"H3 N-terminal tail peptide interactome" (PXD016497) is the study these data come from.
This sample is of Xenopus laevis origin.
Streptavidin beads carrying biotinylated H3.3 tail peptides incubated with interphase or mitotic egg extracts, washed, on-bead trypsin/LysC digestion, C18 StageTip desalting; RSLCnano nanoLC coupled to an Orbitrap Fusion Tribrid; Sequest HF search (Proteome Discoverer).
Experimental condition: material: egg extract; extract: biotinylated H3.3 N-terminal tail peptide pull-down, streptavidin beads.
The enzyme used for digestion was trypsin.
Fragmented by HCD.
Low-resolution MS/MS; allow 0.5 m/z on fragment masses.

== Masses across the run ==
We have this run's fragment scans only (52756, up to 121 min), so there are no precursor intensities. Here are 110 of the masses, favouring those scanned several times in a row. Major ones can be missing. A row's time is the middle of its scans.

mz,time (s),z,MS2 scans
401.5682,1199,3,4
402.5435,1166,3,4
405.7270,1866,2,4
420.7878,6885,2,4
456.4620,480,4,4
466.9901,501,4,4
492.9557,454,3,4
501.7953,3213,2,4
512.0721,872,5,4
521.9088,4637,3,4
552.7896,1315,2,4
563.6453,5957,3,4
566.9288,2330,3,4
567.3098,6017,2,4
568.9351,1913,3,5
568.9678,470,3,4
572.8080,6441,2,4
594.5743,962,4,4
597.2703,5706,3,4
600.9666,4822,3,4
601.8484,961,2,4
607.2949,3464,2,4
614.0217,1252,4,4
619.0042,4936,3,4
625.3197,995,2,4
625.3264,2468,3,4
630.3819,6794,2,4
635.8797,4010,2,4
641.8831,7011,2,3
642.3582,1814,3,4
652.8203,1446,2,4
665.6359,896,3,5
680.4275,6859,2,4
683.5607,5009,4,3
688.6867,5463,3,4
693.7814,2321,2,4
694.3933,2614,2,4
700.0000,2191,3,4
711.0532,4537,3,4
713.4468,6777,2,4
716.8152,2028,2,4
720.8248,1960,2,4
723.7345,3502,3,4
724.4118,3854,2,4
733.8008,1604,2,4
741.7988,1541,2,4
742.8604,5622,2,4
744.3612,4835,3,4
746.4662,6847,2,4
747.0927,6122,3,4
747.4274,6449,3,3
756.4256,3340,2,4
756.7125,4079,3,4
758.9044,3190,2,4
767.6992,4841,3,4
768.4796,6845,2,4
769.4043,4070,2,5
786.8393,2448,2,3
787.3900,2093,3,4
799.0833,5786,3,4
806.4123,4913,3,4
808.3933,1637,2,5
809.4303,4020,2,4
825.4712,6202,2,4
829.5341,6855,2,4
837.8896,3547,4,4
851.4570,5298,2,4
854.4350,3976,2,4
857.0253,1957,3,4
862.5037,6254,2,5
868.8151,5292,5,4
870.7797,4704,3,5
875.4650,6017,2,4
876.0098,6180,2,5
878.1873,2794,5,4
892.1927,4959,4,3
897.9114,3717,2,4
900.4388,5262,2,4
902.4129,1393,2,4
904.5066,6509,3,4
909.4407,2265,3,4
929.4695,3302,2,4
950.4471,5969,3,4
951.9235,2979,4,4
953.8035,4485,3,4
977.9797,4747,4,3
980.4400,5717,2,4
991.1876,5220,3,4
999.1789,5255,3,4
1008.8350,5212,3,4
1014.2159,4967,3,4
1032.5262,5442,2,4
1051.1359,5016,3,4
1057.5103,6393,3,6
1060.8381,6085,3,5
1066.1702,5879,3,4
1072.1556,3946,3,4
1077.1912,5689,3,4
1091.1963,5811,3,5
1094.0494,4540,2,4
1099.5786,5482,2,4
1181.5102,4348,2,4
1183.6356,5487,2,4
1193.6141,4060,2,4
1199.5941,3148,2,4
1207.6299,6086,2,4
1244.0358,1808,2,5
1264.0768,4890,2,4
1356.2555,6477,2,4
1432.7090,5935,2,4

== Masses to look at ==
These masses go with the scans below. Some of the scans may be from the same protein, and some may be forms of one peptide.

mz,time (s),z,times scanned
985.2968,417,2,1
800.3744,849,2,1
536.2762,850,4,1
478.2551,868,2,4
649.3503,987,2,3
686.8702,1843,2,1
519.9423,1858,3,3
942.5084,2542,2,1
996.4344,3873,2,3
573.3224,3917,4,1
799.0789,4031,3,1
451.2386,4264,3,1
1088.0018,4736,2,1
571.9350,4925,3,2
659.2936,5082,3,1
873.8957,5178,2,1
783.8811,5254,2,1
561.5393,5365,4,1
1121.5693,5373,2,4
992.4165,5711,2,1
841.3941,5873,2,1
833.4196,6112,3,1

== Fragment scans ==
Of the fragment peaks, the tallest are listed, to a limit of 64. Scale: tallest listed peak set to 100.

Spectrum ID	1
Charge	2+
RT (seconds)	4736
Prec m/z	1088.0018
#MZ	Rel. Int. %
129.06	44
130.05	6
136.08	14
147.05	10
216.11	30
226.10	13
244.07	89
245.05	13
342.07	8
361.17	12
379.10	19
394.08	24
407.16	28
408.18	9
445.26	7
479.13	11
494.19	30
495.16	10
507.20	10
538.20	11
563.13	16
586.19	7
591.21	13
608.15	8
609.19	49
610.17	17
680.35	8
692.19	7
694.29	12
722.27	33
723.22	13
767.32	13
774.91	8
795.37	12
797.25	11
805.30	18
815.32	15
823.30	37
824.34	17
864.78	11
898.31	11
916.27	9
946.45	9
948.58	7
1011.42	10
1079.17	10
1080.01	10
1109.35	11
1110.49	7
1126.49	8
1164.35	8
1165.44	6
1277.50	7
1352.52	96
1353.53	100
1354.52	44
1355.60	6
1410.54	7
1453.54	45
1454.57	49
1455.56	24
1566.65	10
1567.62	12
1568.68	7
Peptide candidates:
  SKYDDITPEDIMSAAMYPK, probability 0.99
Source protein: Pyruvate carboxylase (LOC108715122, A0A1L8GCZ4)
Marked peaks:
mz,ion
1353.53,y12 isotope
1352.52,y12
244.07,y2
609.19,y5 or b5
1454.57,y13 isotope
1453.54,y13
129.06,y1-H2O
823.30,b7
722.27,b6
216.11,b2
494.19,b4
407.16,y3
379.10,b3
805.30,b7-H2O
824.34,b7 isotope
136.08,immonium Y
767.32,y7
226.10,y2-H2O
723.22,b6 isotope
591.21,b5-H2O or y5-H2O
361.17,b3-H2O
694.29,a6
795.37,a7
898.31,y8
1109.35,y10-NH3
538.20,y4
147.05,y1
1079.17,parent-H2O 2+
1011.42,y9
495.16,b4 isotope
1566.65,y14 or b14
408.18,y3 isotope
680.35,y6
1126.49,y10
774.91,y14-H2O 2+ or b14-H2O 2+
1164.35,b10
1277.50,b11
1110.49,y10-NH3 isotope
1165.44,b10 isotope

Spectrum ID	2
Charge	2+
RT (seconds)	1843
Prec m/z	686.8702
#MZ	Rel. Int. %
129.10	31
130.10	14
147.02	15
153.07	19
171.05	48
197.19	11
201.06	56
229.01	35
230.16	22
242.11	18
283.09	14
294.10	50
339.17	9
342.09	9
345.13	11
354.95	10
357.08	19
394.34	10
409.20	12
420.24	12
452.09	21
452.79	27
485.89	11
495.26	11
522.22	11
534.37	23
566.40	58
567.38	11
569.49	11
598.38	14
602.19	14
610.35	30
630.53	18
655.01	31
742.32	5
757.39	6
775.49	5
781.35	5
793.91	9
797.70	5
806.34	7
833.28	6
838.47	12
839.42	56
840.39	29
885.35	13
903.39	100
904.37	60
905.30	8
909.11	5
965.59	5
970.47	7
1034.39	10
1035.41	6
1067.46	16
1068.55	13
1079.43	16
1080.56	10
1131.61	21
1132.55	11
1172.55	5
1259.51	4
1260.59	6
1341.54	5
Peptide candidates:
  IGAPMPGKVIDM[+15.9949]K, probability 0.99
Source protein: Pyruvate carboxylase (LOC108715122, A0A1L8GCZ4)
Marked peaks:
mz,ion
903.39,y8
904.37,y8 isotope
566.40,y10 2+
294.10,y2
171.05,b2
129.10,y1-H2O
1131.61,y10
452.09,b5-H2O or y8 2+
153.07,b2-H2O
242.11,b3
630.53,y12 2+
1079.43,b11
147.02,y1
885.35,y8-H2O
409.20,y3
522.22,y4
1132.55,y10 isotope
1080.56,b11 isotope
1034.39,y9
339.17,b4
806.34,y7
833.28,b9-H2O
1035.41,y9 isotope
1259.51,y12

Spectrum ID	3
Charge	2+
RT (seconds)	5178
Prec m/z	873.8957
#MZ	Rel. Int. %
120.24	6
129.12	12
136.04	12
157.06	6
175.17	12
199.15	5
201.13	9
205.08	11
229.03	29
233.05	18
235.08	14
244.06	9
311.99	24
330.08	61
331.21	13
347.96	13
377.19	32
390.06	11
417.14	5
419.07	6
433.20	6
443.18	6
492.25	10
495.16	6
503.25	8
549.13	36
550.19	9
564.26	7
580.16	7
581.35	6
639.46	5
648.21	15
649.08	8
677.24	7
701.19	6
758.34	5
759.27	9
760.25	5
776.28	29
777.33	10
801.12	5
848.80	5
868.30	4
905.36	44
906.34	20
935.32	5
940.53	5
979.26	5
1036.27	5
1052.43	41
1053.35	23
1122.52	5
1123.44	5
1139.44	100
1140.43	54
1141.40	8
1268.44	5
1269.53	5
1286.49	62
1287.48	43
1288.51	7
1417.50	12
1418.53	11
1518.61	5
Peptide candidates:
  IDTMFSFEQVGDAMR, probability 0.99
Source protein: Enoyl reductase (ER) domain-containing protein (XELAEV_18043844mg, A0A974BXQ3)
Marked peaks:
mz,ion
1139.44,y10
1286.49,y11
330.08,b3
1140.43,y10 isotope
905.36,y8
1287.48,y11 isotope
1052.43,y9
549.13,y5
377.19,y3
229.03,b2
776.28,y7
311.99,b3-H2O
1053.35,y9 isotope
906.34,y8 isotope
648.21,y6
175.17,y1
1417.50,y12
1418.53,y12 isotope
777.33,y7 isotope
492.25,y4
201.13,a2
550.19,y5 isotope
759.27,y7-NH3
649.08,y6 isotope
677.24,b6-H2O
580.16,a5
443.18,b4-H2O
157.06,y1-H2O
433.20,a4
1268.44,y11-H2O
758.34,y7-H2O
760.25,y7-NH3 isotope
1518.61,y13
1122.52,y10-NH3

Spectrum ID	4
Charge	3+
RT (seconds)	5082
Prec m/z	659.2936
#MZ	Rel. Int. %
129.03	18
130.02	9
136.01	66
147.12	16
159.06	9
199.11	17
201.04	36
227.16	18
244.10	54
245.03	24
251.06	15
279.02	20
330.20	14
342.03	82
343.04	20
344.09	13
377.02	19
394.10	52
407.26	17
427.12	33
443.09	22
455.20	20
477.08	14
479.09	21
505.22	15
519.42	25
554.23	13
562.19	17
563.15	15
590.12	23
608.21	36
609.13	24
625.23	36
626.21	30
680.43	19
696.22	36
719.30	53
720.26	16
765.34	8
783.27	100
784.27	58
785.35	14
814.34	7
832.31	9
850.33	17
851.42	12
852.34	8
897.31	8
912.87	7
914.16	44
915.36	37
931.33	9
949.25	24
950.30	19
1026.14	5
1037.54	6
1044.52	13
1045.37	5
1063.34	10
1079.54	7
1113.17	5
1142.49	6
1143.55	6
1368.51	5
Against scan 1, the neutral mass is about 199.13 Da lighter. Shared peaks include that scan's y1, y2 and y3.
Peptide candidates:
  YDDITPEDIMSAAM[+15.9949]YPK, probability 0.99
Source protein: Pyruvate carboxylase (LOC108715122, A0A1L8GCZ4)
Marked peaks:
mz,ion
783.27,y7
136.01,immonium Y
784.27,y7 isotope
244.10,y2
394.10,b3
696.22,y6
608.21,b5
625.23,y5
949.25,b8
590.12,b5-H2O
279.02,b2
129.03,y1-H2O
407.26,y3
147.12,y1
505.22,y9-H2O 2+
251.06,a2
554.23,y4
931.33,b8-H2O
765.34,y7-H2O
897.31,y8-NH3
1142.49,y10
1368.51,y12

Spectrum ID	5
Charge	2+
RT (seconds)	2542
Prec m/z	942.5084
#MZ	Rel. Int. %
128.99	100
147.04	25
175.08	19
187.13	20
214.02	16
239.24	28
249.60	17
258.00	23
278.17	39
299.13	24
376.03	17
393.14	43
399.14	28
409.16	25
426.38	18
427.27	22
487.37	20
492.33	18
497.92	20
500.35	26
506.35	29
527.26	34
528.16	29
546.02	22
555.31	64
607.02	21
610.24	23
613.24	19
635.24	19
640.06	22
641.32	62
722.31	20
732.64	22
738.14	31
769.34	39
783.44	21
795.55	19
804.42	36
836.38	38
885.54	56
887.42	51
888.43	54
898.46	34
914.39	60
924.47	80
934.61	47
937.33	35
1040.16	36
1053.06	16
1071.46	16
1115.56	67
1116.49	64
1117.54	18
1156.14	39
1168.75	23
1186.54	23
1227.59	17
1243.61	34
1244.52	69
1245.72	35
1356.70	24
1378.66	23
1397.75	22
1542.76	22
Peptide candidates:
  DVKGQIGAPMPGKVIDMK, probability 0.99
Source protein: Pyruvate carboxylase (LOC108715122, A0A1L8GCZ4)
Marked peaks:
mz,ion
128.99,y1-H2O
1115.56,y10
641.32,b6
887.42,y8
393.14,y3
278.17,y2
769.34,b8
1243.61,y12
506.35,y4
147.04,y1
1356.70,y13
1186.54,y11
1378.66,b14
187.13,a2
613.24,a6 or y12-H2O 2+
376.03,y3-NH3

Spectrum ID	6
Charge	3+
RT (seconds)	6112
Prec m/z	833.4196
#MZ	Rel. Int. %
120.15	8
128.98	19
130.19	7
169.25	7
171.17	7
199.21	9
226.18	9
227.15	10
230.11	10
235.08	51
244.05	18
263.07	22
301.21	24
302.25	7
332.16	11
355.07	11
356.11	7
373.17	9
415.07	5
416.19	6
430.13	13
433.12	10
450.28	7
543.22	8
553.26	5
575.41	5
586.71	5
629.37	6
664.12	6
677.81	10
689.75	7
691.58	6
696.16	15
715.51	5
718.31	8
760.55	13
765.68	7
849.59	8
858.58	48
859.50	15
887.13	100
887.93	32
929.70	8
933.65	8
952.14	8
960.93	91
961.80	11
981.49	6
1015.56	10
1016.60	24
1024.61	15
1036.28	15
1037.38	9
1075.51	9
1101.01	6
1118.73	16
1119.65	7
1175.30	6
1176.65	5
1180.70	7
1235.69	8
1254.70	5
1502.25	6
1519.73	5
Peptide candidates:
  DFSTQFGPVECLNTRLFLEGPK, probability 0.99
Source protein: Pyruvate carboxylase (LOC108715122, A0A1L8GCZ4)
Marked peaks:
mz,ion
887.13,y16 2+
960.93,y17 2+
235.08,a2
858.58,y15 2+
301.21,y3
263.07,b2
128.98,y1-H2O
244.05,y2
1118.73,y20 2+
1024.61,y18 2+
696.16,y12 2+
430.13,y4
760.55,y13 2+
332.16,b3-H2O
227.15,y2-NH3
433.12,b4-H2O
1015.56,y18-H2O 2+
1075.51,y19 2+
226.18,y2-H2O or b4 2+
120.15,immonium F
849.59,y15-H2O 2+
543.22,y5
1519.73,y13
1176.65,b21 2+

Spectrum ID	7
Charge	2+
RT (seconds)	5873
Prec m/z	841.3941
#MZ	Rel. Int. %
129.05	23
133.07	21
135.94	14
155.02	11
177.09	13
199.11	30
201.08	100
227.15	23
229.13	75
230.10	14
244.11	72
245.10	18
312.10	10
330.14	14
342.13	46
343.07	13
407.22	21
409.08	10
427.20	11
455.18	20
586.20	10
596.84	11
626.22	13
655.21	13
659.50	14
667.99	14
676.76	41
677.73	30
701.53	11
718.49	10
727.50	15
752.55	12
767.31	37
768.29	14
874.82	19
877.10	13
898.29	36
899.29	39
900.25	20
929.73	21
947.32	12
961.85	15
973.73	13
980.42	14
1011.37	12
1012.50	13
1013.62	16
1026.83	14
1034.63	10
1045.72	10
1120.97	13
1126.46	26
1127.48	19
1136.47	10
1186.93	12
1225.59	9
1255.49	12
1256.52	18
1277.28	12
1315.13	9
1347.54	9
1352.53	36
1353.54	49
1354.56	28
Relative to scan 1, this peptide measures about 493.22 Da lighter. Recurring here: that scan's y2, y3, y7, y8, y9 and y12. Moved by the same mass: scan 1's b6 to 229.13 (b2 here), b7 to 330.14 (b3 here).
Peptide candidates:
  DITPEDIMSAAMYPK, probability 0.99
Source protein: Pyruvate carboxylase (LOC108715122, A0A1L8GCZ4)
Marked peaks:
mz,ion
201.08,a2
229.13,b2
244.11,y2
676.76,y12 2+
767.31,y7
898.29,y8
1352.53,y12
1126.46,y10 or b11-H2O
129.05,y1-H2O
227.15,y2-NH3
407.22,y3
727.50,y13 2+
330.14,b3
135.94,immonium Y
768.29,y7 isotope
1011.37,y9
1255.49,y11
427.20,b4
409.08,b4-H2O
312.10,b3-H2O

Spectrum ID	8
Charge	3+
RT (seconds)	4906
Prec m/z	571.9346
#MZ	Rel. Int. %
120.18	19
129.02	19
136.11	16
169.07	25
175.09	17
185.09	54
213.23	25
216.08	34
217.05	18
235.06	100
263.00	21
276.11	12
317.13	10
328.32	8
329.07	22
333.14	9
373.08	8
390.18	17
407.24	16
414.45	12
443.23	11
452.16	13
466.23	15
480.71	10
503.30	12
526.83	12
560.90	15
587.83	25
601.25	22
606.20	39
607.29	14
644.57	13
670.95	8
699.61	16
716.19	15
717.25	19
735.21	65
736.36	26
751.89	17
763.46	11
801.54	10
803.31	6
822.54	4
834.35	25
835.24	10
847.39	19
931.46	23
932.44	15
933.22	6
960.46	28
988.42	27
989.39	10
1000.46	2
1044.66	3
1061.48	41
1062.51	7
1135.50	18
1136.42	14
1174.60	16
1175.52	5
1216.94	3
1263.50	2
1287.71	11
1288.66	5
Against scan 6, the neutral mass is about 784.45 Da lighter. Shared peaks include scan 6's b2. Moved by the same mass, divided by the ion's charge: scan 6's y13 to 735.21 (y6 here), y15 2+ to 466.23 (y8 2+ here).
Peptide candidates:
  DFSTQFGPVECLNTR, probability 0.99
Source protein: Pyruvate carboxylase (LOC108715122, A0A1L8GCZ4)
Marked peaks:
mz,ion
235.06,a2
735.21,y6
606.20,y5
988.42,y9
736.36,y6 isotope
834.35,y7
931.46,y8
263.00,b2
717.25,y6-H2O or y13-H2O 2+
1135.50,y10
175.09,y1
390.18,y3
466.23,y8 2+
932.44,y8 isotope
607.29,y5 isotope
1136.42,y10 isotope
276.11,y2
503.30,y4
989.39,y9 isotope
835.24,y7 isotope
373.08,y3-NH3
1263.50,y11

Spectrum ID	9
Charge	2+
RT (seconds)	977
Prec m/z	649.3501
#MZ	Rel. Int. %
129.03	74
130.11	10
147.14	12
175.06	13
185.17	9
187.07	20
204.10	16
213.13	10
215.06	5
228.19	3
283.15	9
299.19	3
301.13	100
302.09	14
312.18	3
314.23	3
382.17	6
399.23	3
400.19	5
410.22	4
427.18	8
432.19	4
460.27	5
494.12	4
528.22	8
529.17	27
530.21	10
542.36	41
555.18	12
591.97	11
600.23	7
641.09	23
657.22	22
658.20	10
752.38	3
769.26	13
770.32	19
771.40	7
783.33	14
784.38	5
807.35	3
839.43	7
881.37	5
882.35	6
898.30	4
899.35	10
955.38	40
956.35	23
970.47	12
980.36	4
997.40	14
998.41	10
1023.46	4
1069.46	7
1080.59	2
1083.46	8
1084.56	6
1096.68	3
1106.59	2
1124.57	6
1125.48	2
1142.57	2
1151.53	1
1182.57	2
Against scan 5, this peptide measures about 586.32 Da lighter. Recurring here: scan 5's b8 and y1. Moved by the same mass: that scan's y8 to 301.13 (y3 here), y10 to 529.17 (y5 here), y11 to 600.23 (y6 here), y12 to 657.22 (y7 here), y13 to 770.32 (y8 here).
Peptide candidates:
  DVKGQIGAPMPGK, probability 0.99
Source protein: Pyruvate carboxylase (LOC108715122, A0A1L8GCZ4)
Marked peaks:
mz,ion
301.13,y3
129.03,y1-H2O
542.36,y11 2+
955.38,y10
529.17,y5
956.35,y10 isotope
657.22,y7
187.07,a2 or y2-NH3
770.32,y8
204.10,y2
997.40,b10
769.26,b8
147.14,y1
591.97,y12 2+
658.20,y7 isotope
998.41,b10 isotope
530.21,y5 isotope
283.15,y3-H2O
1083.46,y11
528.22,b5
771.40,y8 isotope
600.23,y6
382.17,b4-H2O
1084.56,y11 isotope
215.06,b2
400.19,b4
881.37,y9-NH3
980.36,b10-NH3
432.19,y4
898.30,y9
1182.57,y12
1151.53,b12

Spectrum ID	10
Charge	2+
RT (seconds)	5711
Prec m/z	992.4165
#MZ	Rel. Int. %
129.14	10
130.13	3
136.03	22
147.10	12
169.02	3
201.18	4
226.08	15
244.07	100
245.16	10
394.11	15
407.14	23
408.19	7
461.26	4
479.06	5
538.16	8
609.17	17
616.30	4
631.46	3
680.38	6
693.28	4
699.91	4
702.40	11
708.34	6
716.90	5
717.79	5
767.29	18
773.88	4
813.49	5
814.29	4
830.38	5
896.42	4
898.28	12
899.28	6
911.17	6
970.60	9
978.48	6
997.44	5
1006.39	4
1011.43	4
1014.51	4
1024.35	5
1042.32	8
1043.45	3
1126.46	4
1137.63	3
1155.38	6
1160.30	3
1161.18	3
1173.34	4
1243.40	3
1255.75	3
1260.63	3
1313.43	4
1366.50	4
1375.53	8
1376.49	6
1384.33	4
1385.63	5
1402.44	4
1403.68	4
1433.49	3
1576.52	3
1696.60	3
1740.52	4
Relative to scan 4, this peptide measures about 7.96 Da heavier. Shared peaks include that scan's b3, y1, y2 and y3.
Peptide candidates:
  YDDITPEDIMSAAMYPK + an aluminium ion in place of three protons (+23.958 Da) (site open), probability 0.90
Source protein: Pyruvate carboxylase (LOC108715122, A0A1L8GCZ4)
Marked peaks:
mz,ion
244.07,y2
407.14,y3
767.29,y7
609.17,y5
394.11,b3
226.08,y2-H2O
898.28,y8
147.10,y1
129.14,y1-H2O
538.16,y4
1375.53,b12
408.19,y3 isotope
899.28,y8 isotope
680.38,y6
479.06,a4
830.38,a7
1011.43,y9
1126.46,y10
1740.52,b15

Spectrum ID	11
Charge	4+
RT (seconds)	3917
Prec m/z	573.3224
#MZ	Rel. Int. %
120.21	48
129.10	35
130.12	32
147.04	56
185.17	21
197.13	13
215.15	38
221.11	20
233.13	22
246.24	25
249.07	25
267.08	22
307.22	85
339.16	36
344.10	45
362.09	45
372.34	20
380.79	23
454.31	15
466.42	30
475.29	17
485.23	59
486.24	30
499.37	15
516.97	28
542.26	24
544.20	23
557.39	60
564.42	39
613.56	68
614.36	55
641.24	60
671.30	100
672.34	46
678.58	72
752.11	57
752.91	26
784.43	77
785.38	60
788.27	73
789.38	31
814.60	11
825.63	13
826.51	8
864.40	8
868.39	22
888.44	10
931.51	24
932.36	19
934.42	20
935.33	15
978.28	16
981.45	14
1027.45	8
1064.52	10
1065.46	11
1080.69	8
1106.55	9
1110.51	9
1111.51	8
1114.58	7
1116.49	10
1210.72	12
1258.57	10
Peptide candidates:
  AGQREVFFELNGQLRSVLVK, probability 0.99
Source protein: Pyruvate carboxylase (LOC108715122, A0A1L8GCZ4)
Marked peaks:
mz,ion
788.27,b7
678.58,y12 2+
557.39,y10 2+
641.24,b6
752.11,y13 2+
147.04,y1
120.21,immonium F
129.10,b2 or y1-H2O
789.38,b7 isotope
246.24,y2
542.26,b5
825.63,y14 2+
814.60,y7
1064.52,b9
1110.51,y19 2+
864.40,b15-H2O 2+

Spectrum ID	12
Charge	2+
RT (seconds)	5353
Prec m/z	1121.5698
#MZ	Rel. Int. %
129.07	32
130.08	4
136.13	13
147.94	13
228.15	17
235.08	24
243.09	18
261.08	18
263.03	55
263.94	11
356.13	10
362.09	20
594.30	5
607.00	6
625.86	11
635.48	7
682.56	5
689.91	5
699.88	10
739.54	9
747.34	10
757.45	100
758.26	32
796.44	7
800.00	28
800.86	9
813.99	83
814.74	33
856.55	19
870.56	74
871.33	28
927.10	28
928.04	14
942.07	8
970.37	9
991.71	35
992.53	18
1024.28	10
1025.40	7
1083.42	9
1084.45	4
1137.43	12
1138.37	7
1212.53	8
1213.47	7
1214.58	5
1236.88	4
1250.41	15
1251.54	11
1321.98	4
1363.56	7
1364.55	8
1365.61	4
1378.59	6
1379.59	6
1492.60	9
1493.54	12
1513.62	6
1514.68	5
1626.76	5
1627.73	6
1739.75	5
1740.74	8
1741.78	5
Peptide candidates:
  VYVKPDMHLEGEDLLLEIE, probability 0.99
Source protein: Pyruvate carboxylase (LOC108715122, A0A1L8GCZ4)
Marked peaks:
mz,ion
757.45,b13 2+
813.99,b14 2+
870.56,b15 2+
263.03,b2
991.71,b17 2+
927.10,b16 2+
235.08,a2
362.09,b3
243.09,y2-H2O
261.08,y2
136.13,immonium Y
147.94,y1
699.88,b12 2+
970.37,b8
1083.42,b9
1212.53,b10
1213.47,b10 isotope
1513.62,b13
1627.73,b14 isotope
1514.68,b13 isotope
1739.75,b15
1626.76,b14
1084.45,b9 isotope

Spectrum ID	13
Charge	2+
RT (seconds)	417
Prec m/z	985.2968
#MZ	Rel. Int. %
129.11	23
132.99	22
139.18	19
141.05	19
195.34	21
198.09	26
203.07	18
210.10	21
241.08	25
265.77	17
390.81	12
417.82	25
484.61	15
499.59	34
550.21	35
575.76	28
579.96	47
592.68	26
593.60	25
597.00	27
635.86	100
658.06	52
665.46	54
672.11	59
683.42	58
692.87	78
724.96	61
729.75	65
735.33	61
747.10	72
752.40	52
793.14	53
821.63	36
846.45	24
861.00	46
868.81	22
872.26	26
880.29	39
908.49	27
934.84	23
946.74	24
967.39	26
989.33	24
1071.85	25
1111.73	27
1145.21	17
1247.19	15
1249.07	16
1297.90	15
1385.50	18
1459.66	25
Peptide candidates: not identified

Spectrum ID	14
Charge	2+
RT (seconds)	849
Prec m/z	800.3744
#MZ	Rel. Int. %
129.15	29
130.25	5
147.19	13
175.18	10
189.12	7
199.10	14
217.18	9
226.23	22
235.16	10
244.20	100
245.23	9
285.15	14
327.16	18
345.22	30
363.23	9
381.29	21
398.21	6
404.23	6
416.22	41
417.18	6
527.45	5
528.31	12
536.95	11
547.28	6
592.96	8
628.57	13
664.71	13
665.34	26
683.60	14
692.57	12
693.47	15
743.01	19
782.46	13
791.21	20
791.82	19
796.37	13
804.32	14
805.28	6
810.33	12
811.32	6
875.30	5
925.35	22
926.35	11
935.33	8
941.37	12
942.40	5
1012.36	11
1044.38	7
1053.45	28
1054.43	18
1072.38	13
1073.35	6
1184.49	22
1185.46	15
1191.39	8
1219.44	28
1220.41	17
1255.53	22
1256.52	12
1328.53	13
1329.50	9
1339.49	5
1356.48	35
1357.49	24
Peptide candidates:
  DTQAMKEMHFHPK, probability 0.99
Source protein: Pyruvate carboxylase (LOC108715122, A0A1L8GCZ4)
Marked peaks:
mz,ion
244.20,y2
416.22,b4
1356.48,b11
345.22,b3
1053.45,y8
1219.44,b10
665.34,y5
1357.49,b11 isotope
925.35,y7
1184.49,y9
1255.53,y10
381.29,y3
791.21,parent-H2O 2+
743.01,y12 2+
327.16,b3-H2O
1220.41,b10 isotope
1185.46,y9 isotope
199.10,b2-H2O
804.32,b7
796.37,y6
1328.53,a11
147.19,y1
1072.38,b9
692.57,y11 2+
528.31,y4
1256.52,y10 isotope
926.35,y7 isotope
363.23,y3-H2O
935.33,b8
592.96,y9 2+
1191.39,a10
189.12,a2
1044.38,a9
417.18,b4 isotope
398.21,b4-H2O
1073.35,b9 isotope
547.28,b5
805.28,b7 isotope
527.45,y8 2+
1339.49,b11-NH3

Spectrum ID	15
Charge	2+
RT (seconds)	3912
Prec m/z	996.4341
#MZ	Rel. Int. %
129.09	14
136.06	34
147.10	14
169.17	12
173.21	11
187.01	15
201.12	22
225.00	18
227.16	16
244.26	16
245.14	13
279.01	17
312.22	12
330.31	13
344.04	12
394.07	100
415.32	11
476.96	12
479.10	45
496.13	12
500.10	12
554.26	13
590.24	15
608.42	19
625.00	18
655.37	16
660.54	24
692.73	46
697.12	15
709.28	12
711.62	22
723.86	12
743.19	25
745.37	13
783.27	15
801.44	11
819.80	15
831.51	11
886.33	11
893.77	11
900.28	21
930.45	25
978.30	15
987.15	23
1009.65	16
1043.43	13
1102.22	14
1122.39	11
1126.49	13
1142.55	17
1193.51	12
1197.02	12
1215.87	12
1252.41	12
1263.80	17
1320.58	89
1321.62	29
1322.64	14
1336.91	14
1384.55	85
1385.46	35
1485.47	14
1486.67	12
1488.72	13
Against scan 4, the neutral mass is about 15.99 Da heavier. Shared peaks include scan 4's b2, b3, y1, y2, y4, y5 and y7. Moved by the same mass: that scan's y12 to 1384.55.
Peptide candidates:
  YDDITPEDIM[+15.9949]SAAM[+15.9949]YPK, probability 0.99
Source protein: Pyruvate carboxylase (LOC108715122, A0A1L8GCZ4)
Marked peaks:
mz,ion
394.07,b3
1384.55,y12
692.73,y12 2+
479.10,a4
1385.46,y12 isotope
743.19,y13 2+
930.45,y8
608.42,b5 or y5-NH3
625.00,y5
279.01,b2
244.26,y2
227.16,y2-NH3
590.24,b5-H2O
783.27,y7
147.10,y1
1485.47,y13
129.09,y1-H2O
554.26,y4
1043.43,y9

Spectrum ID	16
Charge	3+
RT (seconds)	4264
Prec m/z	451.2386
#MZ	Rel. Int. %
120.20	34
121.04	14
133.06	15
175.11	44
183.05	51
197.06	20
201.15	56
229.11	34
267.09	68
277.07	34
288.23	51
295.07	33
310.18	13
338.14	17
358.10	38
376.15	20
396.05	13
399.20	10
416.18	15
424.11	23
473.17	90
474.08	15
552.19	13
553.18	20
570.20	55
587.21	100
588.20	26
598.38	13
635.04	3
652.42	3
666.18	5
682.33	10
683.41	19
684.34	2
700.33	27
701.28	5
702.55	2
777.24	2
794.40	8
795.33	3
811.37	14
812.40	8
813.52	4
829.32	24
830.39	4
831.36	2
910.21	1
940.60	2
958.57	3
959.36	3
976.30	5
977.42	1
Peptide candidates:
  EVFFELNGQLR, probability 0.99
Source protein: Pyruvate carboxylase (LOC108715122, A0A1L8GCZ4)
Marked peaks:
mz,ion
587.21,y5
473.17,y4
201.15,a2
288.23,y2
175.11,y1
358.10,b3-H2O
120.20,immonium F
229.11,b2
700.33,y6
588.20,y5 isotope
829.32,y7
376.15,b3
553.18,y9-H2O 2+
416.18,y3
474.08,y4 isotope
811.37,y7-H2O
399.20,y3-NH3
812.40,y7-H2O isotope
701.28,y6 isotope
976.30,y8
830.39,y7 isotope
959.36,y8-NH3
652.42,b5
977.42,y8 isotope

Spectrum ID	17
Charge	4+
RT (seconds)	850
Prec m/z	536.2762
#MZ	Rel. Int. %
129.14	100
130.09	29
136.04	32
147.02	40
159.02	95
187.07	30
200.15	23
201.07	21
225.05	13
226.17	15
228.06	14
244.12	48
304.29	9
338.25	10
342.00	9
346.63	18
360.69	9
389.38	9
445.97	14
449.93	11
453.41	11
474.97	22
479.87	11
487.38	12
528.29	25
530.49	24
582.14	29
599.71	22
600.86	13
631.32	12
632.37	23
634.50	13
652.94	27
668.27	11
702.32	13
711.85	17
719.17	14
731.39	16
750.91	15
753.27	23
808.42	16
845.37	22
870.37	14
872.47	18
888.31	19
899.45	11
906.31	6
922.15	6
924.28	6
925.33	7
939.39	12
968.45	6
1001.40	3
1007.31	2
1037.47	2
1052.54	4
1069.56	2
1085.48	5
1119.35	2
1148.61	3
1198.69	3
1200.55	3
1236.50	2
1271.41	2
Relative to scan 14, this peptide measures about 542.34 Da heavier. Shared peaks include that scan's y1, y2 and y4.
Peptide candidates:
  SVLVKDTQAMKEM[+15.9949]HFHPK, probability 0.65
  SVLVKDTQAM[+15.9949]KEMHFHPK, probability 0.30
Source protein: Pyruvate carboxylase (LOC108715122, A0A1L8GCZ4)
Marked peaks (first sequence):
mz,ion
129.14,y1-H2O
159.02,a2
244.12,y2
147.02,y1
187.07,b2
582.14,y14 3+ or b15-H2O 3+
652.94,y16 3+
528.29,y4
872.47,y14 2+ or b15-H2O 2+
226.17,y2-H2O
750.91,y12 2+
925.33,b9-NH3
924.28,y7-NH3
922.15,y15 2+
1052.54,y8-NH3
1200.55,y9
1069.56,y8
1271.41,y10

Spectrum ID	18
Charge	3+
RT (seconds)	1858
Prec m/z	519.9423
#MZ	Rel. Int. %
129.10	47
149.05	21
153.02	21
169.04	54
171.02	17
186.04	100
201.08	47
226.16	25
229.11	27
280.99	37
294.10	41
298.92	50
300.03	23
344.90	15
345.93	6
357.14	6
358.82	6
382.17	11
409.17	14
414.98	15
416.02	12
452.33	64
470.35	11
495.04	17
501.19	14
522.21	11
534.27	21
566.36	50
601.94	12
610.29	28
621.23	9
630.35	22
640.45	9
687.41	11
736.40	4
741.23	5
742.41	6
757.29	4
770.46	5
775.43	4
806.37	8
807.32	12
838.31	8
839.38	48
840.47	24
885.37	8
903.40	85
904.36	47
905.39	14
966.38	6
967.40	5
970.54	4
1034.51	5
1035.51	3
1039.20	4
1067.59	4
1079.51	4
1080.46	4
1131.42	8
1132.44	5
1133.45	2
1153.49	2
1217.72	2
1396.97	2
Relative to scan 2, the neutral mass is about 185.08 Da heavier. Recurring here: scan 2's y3, y4, y7, y8, y9, y10, y10 2+ and y12 2+.
Peptide candidates:
  GQIGAPMPGKVIDM[+15.9949]K, probability 0.99
Source protein: Pyruvate carboxylase (LOC108715122, A0A1L8GCZ4)
Marked peaks:
mz,ion
186.04,b2
903.40,y8
452.33,y8 2+
169.04,b2-NH3
298.92,b3
566.36,y10 2+
904.36,y8 isotope
129.10,y1-H2O
294.10,y2
280.99,b3-H2O
630.35,y12 2+
501.19,y14 3+
409.17,y3
601.94,y11 2+
522.21,y4
621.23,y5
885.37,y8-H2O
1131.42,y10
806.37,y7
1132.44,y10 isotope
1034.51,y9
1035.51,y9 isotope

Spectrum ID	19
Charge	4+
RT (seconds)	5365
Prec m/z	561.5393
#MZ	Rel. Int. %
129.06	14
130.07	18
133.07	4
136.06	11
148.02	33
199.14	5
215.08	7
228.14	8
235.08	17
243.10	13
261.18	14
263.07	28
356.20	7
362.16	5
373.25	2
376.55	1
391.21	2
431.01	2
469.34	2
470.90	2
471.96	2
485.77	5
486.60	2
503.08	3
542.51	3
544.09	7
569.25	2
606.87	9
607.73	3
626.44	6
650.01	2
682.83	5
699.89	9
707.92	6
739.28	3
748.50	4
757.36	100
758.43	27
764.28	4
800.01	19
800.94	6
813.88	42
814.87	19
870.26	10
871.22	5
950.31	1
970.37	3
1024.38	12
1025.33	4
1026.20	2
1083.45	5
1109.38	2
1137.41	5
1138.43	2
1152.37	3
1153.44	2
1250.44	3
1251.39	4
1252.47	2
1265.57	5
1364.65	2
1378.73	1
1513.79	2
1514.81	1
Peptide candidates:
  VYVKPDMHLEGEDLLLEIE at M+1, probability 0.99
Source protein: Pyruvate carboxylase (LOC108715122, A0A1L8GCZ4)
Marked peaks:
mz,ion
757.36,b13 2+
813.88,b14 2+
148.02,y1
263.07,b2
130.07,y1-H2O
235.08,a2
261.18,y2
243.10,y2-H2O
136.06,immonium Y
870.26,b15 2+
606.87,b10 2+
699.89,b12 2+
626.44,b11-H2O 2+
362.16,b3
1083.45,b9
485.77,b8 2+
748.50,b13-H2O 2+
503.08,y4
970.37,b8
542.51,b9 2+
569.25,b5-H2O
1513.79,b13
1514.81,b13 isotope

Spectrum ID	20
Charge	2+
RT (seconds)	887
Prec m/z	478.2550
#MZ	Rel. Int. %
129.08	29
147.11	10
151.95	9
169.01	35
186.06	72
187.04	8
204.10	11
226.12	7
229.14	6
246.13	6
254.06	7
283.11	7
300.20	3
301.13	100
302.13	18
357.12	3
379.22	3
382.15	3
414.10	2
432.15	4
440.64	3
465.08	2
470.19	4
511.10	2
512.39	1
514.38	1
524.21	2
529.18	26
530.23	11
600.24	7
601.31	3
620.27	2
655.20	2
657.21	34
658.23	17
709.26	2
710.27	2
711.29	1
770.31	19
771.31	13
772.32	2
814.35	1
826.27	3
Relative to scan 9, the neutral mass is about 342.19 Da lighter. Recurring here: that scan's y1, y2, y3, y4, y5, y6, y7 and y8. Moved by the same mass: that scan's b5 to 186.06 (b2 here), b10 to 655.20 (b7 here).
Peptide candidates:
  GQIGAPMPGK, probability 0.99
Source protein: Pyruvate carboxylase (LOC108715122, A0A1L8GCZ4)
Marked peaks:
mz,ion
301.13,y3
186.06,b2
169.01,b2-NH3
657.21,y7
129.08,y1-H2O
529.18,y5
770.31,y8
658.23,y7 isotope
204.10,y2
530.23,y5 isotope
147.11,y1
283.11,y3-H2O
600.24,y6
432.15,y4
601.31,y6 isotope
414.10,y4-H2O
655.20,b7
524.21,b6

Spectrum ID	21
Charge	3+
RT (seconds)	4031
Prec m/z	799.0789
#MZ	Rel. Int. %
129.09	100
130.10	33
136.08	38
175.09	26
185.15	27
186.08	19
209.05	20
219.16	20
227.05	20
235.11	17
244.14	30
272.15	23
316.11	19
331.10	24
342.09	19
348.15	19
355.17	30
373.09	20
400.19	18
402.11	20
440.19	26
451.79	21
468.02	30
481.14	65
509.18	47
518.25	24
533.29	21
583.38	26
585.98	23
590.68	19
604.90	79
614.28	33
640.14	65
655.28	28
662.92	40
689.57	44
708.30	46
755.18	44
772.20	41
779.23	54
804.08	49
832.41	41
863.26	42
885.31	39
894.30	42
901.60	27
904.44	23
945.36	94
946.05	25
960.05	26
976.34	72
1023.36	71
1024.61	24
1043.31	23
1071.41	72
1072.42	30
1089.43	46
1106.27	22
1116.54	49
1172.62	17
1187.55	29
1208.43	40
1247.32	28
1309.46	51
Peptide candidates:
  DTRPSSENLAHAVIDGVTALNSK, probability 0.90
Source protein: Phosphoacetylglucosamine mutase (pgm3.L, A0A8J0VDC1)
Marked peaks:
mz,ion
129.09,y1-H2O
604.90,b11 2+
1071.41,b10
640.14,b12 2+
804.08,b15 2+
1116.54,y11
509.18,y10 2+
689.57,b13 2+ or y14-H2O 2+
832.41,b16 2+
662.92,y13 2+
1208.43,b11
1072.42,b10 isotope
1187.55,y12
331.10,y3-NH3
904.44,y9
373.09,b3
348.15,y3

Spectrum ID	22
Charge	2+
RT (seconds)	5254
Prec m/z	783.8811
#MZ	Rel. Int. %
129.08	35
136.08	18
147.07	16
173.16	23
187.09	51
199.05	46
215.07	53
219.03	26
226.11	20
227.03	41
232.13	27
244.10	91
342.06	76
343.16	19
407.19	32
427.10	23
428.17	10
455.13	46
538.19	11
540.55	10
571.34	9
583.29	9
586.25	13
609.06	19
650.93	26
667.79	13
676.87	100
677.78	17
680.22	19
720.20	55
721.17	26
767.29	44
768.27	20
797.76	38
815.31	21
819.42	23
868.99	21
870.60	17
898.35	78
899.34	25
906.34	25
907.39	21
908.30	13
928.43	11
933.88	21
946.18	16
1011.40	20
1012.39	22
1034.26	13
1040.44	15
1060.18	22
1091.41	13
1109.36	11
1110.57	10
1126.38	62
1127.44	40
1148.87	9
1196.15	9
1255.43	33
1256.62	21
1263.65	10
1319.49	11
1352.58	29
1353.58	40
Compared with scan 7, this peptide measures about 115.03 Da lighter. Shared peaks include that scan's y2, y3, y7, y8, y9, y11, y12 and y12 2+. Shifted by that mass: that scan's b3 to 215.07 (b2 here).
Peptide candidates:
  ITPEDIMSAAMYPK, probability 0.99
Source protein: Pyruvate carboxylase (LOC108715122, A0A1L8GCZ4)
Marked peaks:
mz,ion
676.87,y12 2+
244.10,y2
898.35,y8
1126.38,y10
215.07,b2
187.09,a2
767.29,y7
227.03,y2-NH3
1127.44,y10 isotope
129.08,y1-H2O
1255.43,y11
407.19,y3
1352.58,y12
899.34,y8 isotope
1256.62,y11 isotope
1011.40,y9
226.11,y2-H2O
768.27,y7 isotope
680.22,y6
136.08,immonium Y
147.07,y1
538.19,y4 or b5-H2O

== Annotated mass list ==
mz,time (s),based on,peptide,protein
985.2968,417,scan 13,not assigned,-
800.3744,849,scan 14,DTQAMKEMHFHPK,Pyruvate carboxylase (A0A1L8GCZ4)
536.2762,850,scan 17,SVLVKDTQAMKEM[+15.9949]HFHPK (site uncertain),Pyruvate carboxylase (A0A1L8GCZ4)
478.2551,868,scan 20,GQIGAPMPGK,Pyruvate carboxylase (A0A1L8GCZ4)
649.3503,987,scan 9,DVKGQIGAPMPGK,Pyruvate carboxylase (A0A1L8GCZ4)
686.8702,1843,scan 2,IGAPMPGKVIDM[+15.9949]K,Pyruvate carboxylase (A0A1L8GCZ4)
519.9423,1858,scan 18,GQIGAPMPGKVIDM[+15.9949]K,Pyruvate carboxylase (A0A1L8GCZ4)
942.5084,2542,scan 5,DVKGQIGAPMPGKVIDMK,Pyruvate carboxylase (A0A1L8GCZ4)
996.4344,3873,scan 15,YDDITPEDIM[+15.9949]SAAM[+15.9949]YPK,Pyruvate carboxylase (A0A1L8GCZ4)
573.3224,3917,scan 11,AGQREVFFELNGQLRSVLVK,Pyruvate carboxylase (A0A1L8GCZ4)
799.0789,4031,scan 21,DTRPSSENLAHAVIDGVTALNSK,pgm3.L
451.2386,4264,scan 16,EVFFELNGQLR,Pyruvate carboxylase (A0A1L8GCZ4)
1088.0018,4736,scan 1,SKYDDITPEDIMSAAMYPK,Pyruvate carboxylase (A0A1L8GCZ4)
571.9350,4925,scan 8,DFSTQFGPVECLNTR,Pyruvate carboxylase (A0A1L8GCZ4)
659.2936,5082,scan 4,YDDITPEDIMSAAM[+15.9949]YPK,Pyruvate carboxylase (A0A1L8GCZ4)
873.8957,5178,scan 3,IDTMFSFEQVGDAMR,Enoyl reductase (ER) domain-containing protein (A0A974BXQ3)
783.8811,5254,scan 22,ITPEDIMSAAMYPK,Pyruvate carboxylase (A0A1L8GCZ4)
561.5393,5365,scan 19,VYVKPDMHLEGEDLLLEIE at M+1,Pyruvate carboxylase (A0A1L8GCZ4)
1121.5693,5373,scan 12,VYVKPDMHLEGEDLLLEIE,Pyruvate carboxylase (A0A1L8GCZ4)
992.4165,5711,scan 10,YDDITPEDIMSAAMYPK with an aluminium ion in place of three protons (+23.958 Da) (unlocalised),Pyruvate carboxylase (A0A1L8GCZ4)
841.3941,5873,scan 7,DITPEDIMSAAMYPK,Pyruvate carboxylase (A0A1L8GCZ4)
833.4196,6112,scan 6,DFSTQFGPVECLNTRLFLEGPK,Pyruvate carboxylase (A0A1L8GCZ4)

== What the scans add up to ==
- Scans 1, 2, 4, 5, 6, 7, 8, 9, 10, 11, 12, 14, 15, 16, 17, 18, 19, 20 and 22: 16 peptides of Pyruvate carboxylase (LOC108715122, A0A1L8GCZ4). These scans cover residues 996-1014, 1021-1042, 1070-1102, 1106-1123 and 1159-1177 of its 1177 residues.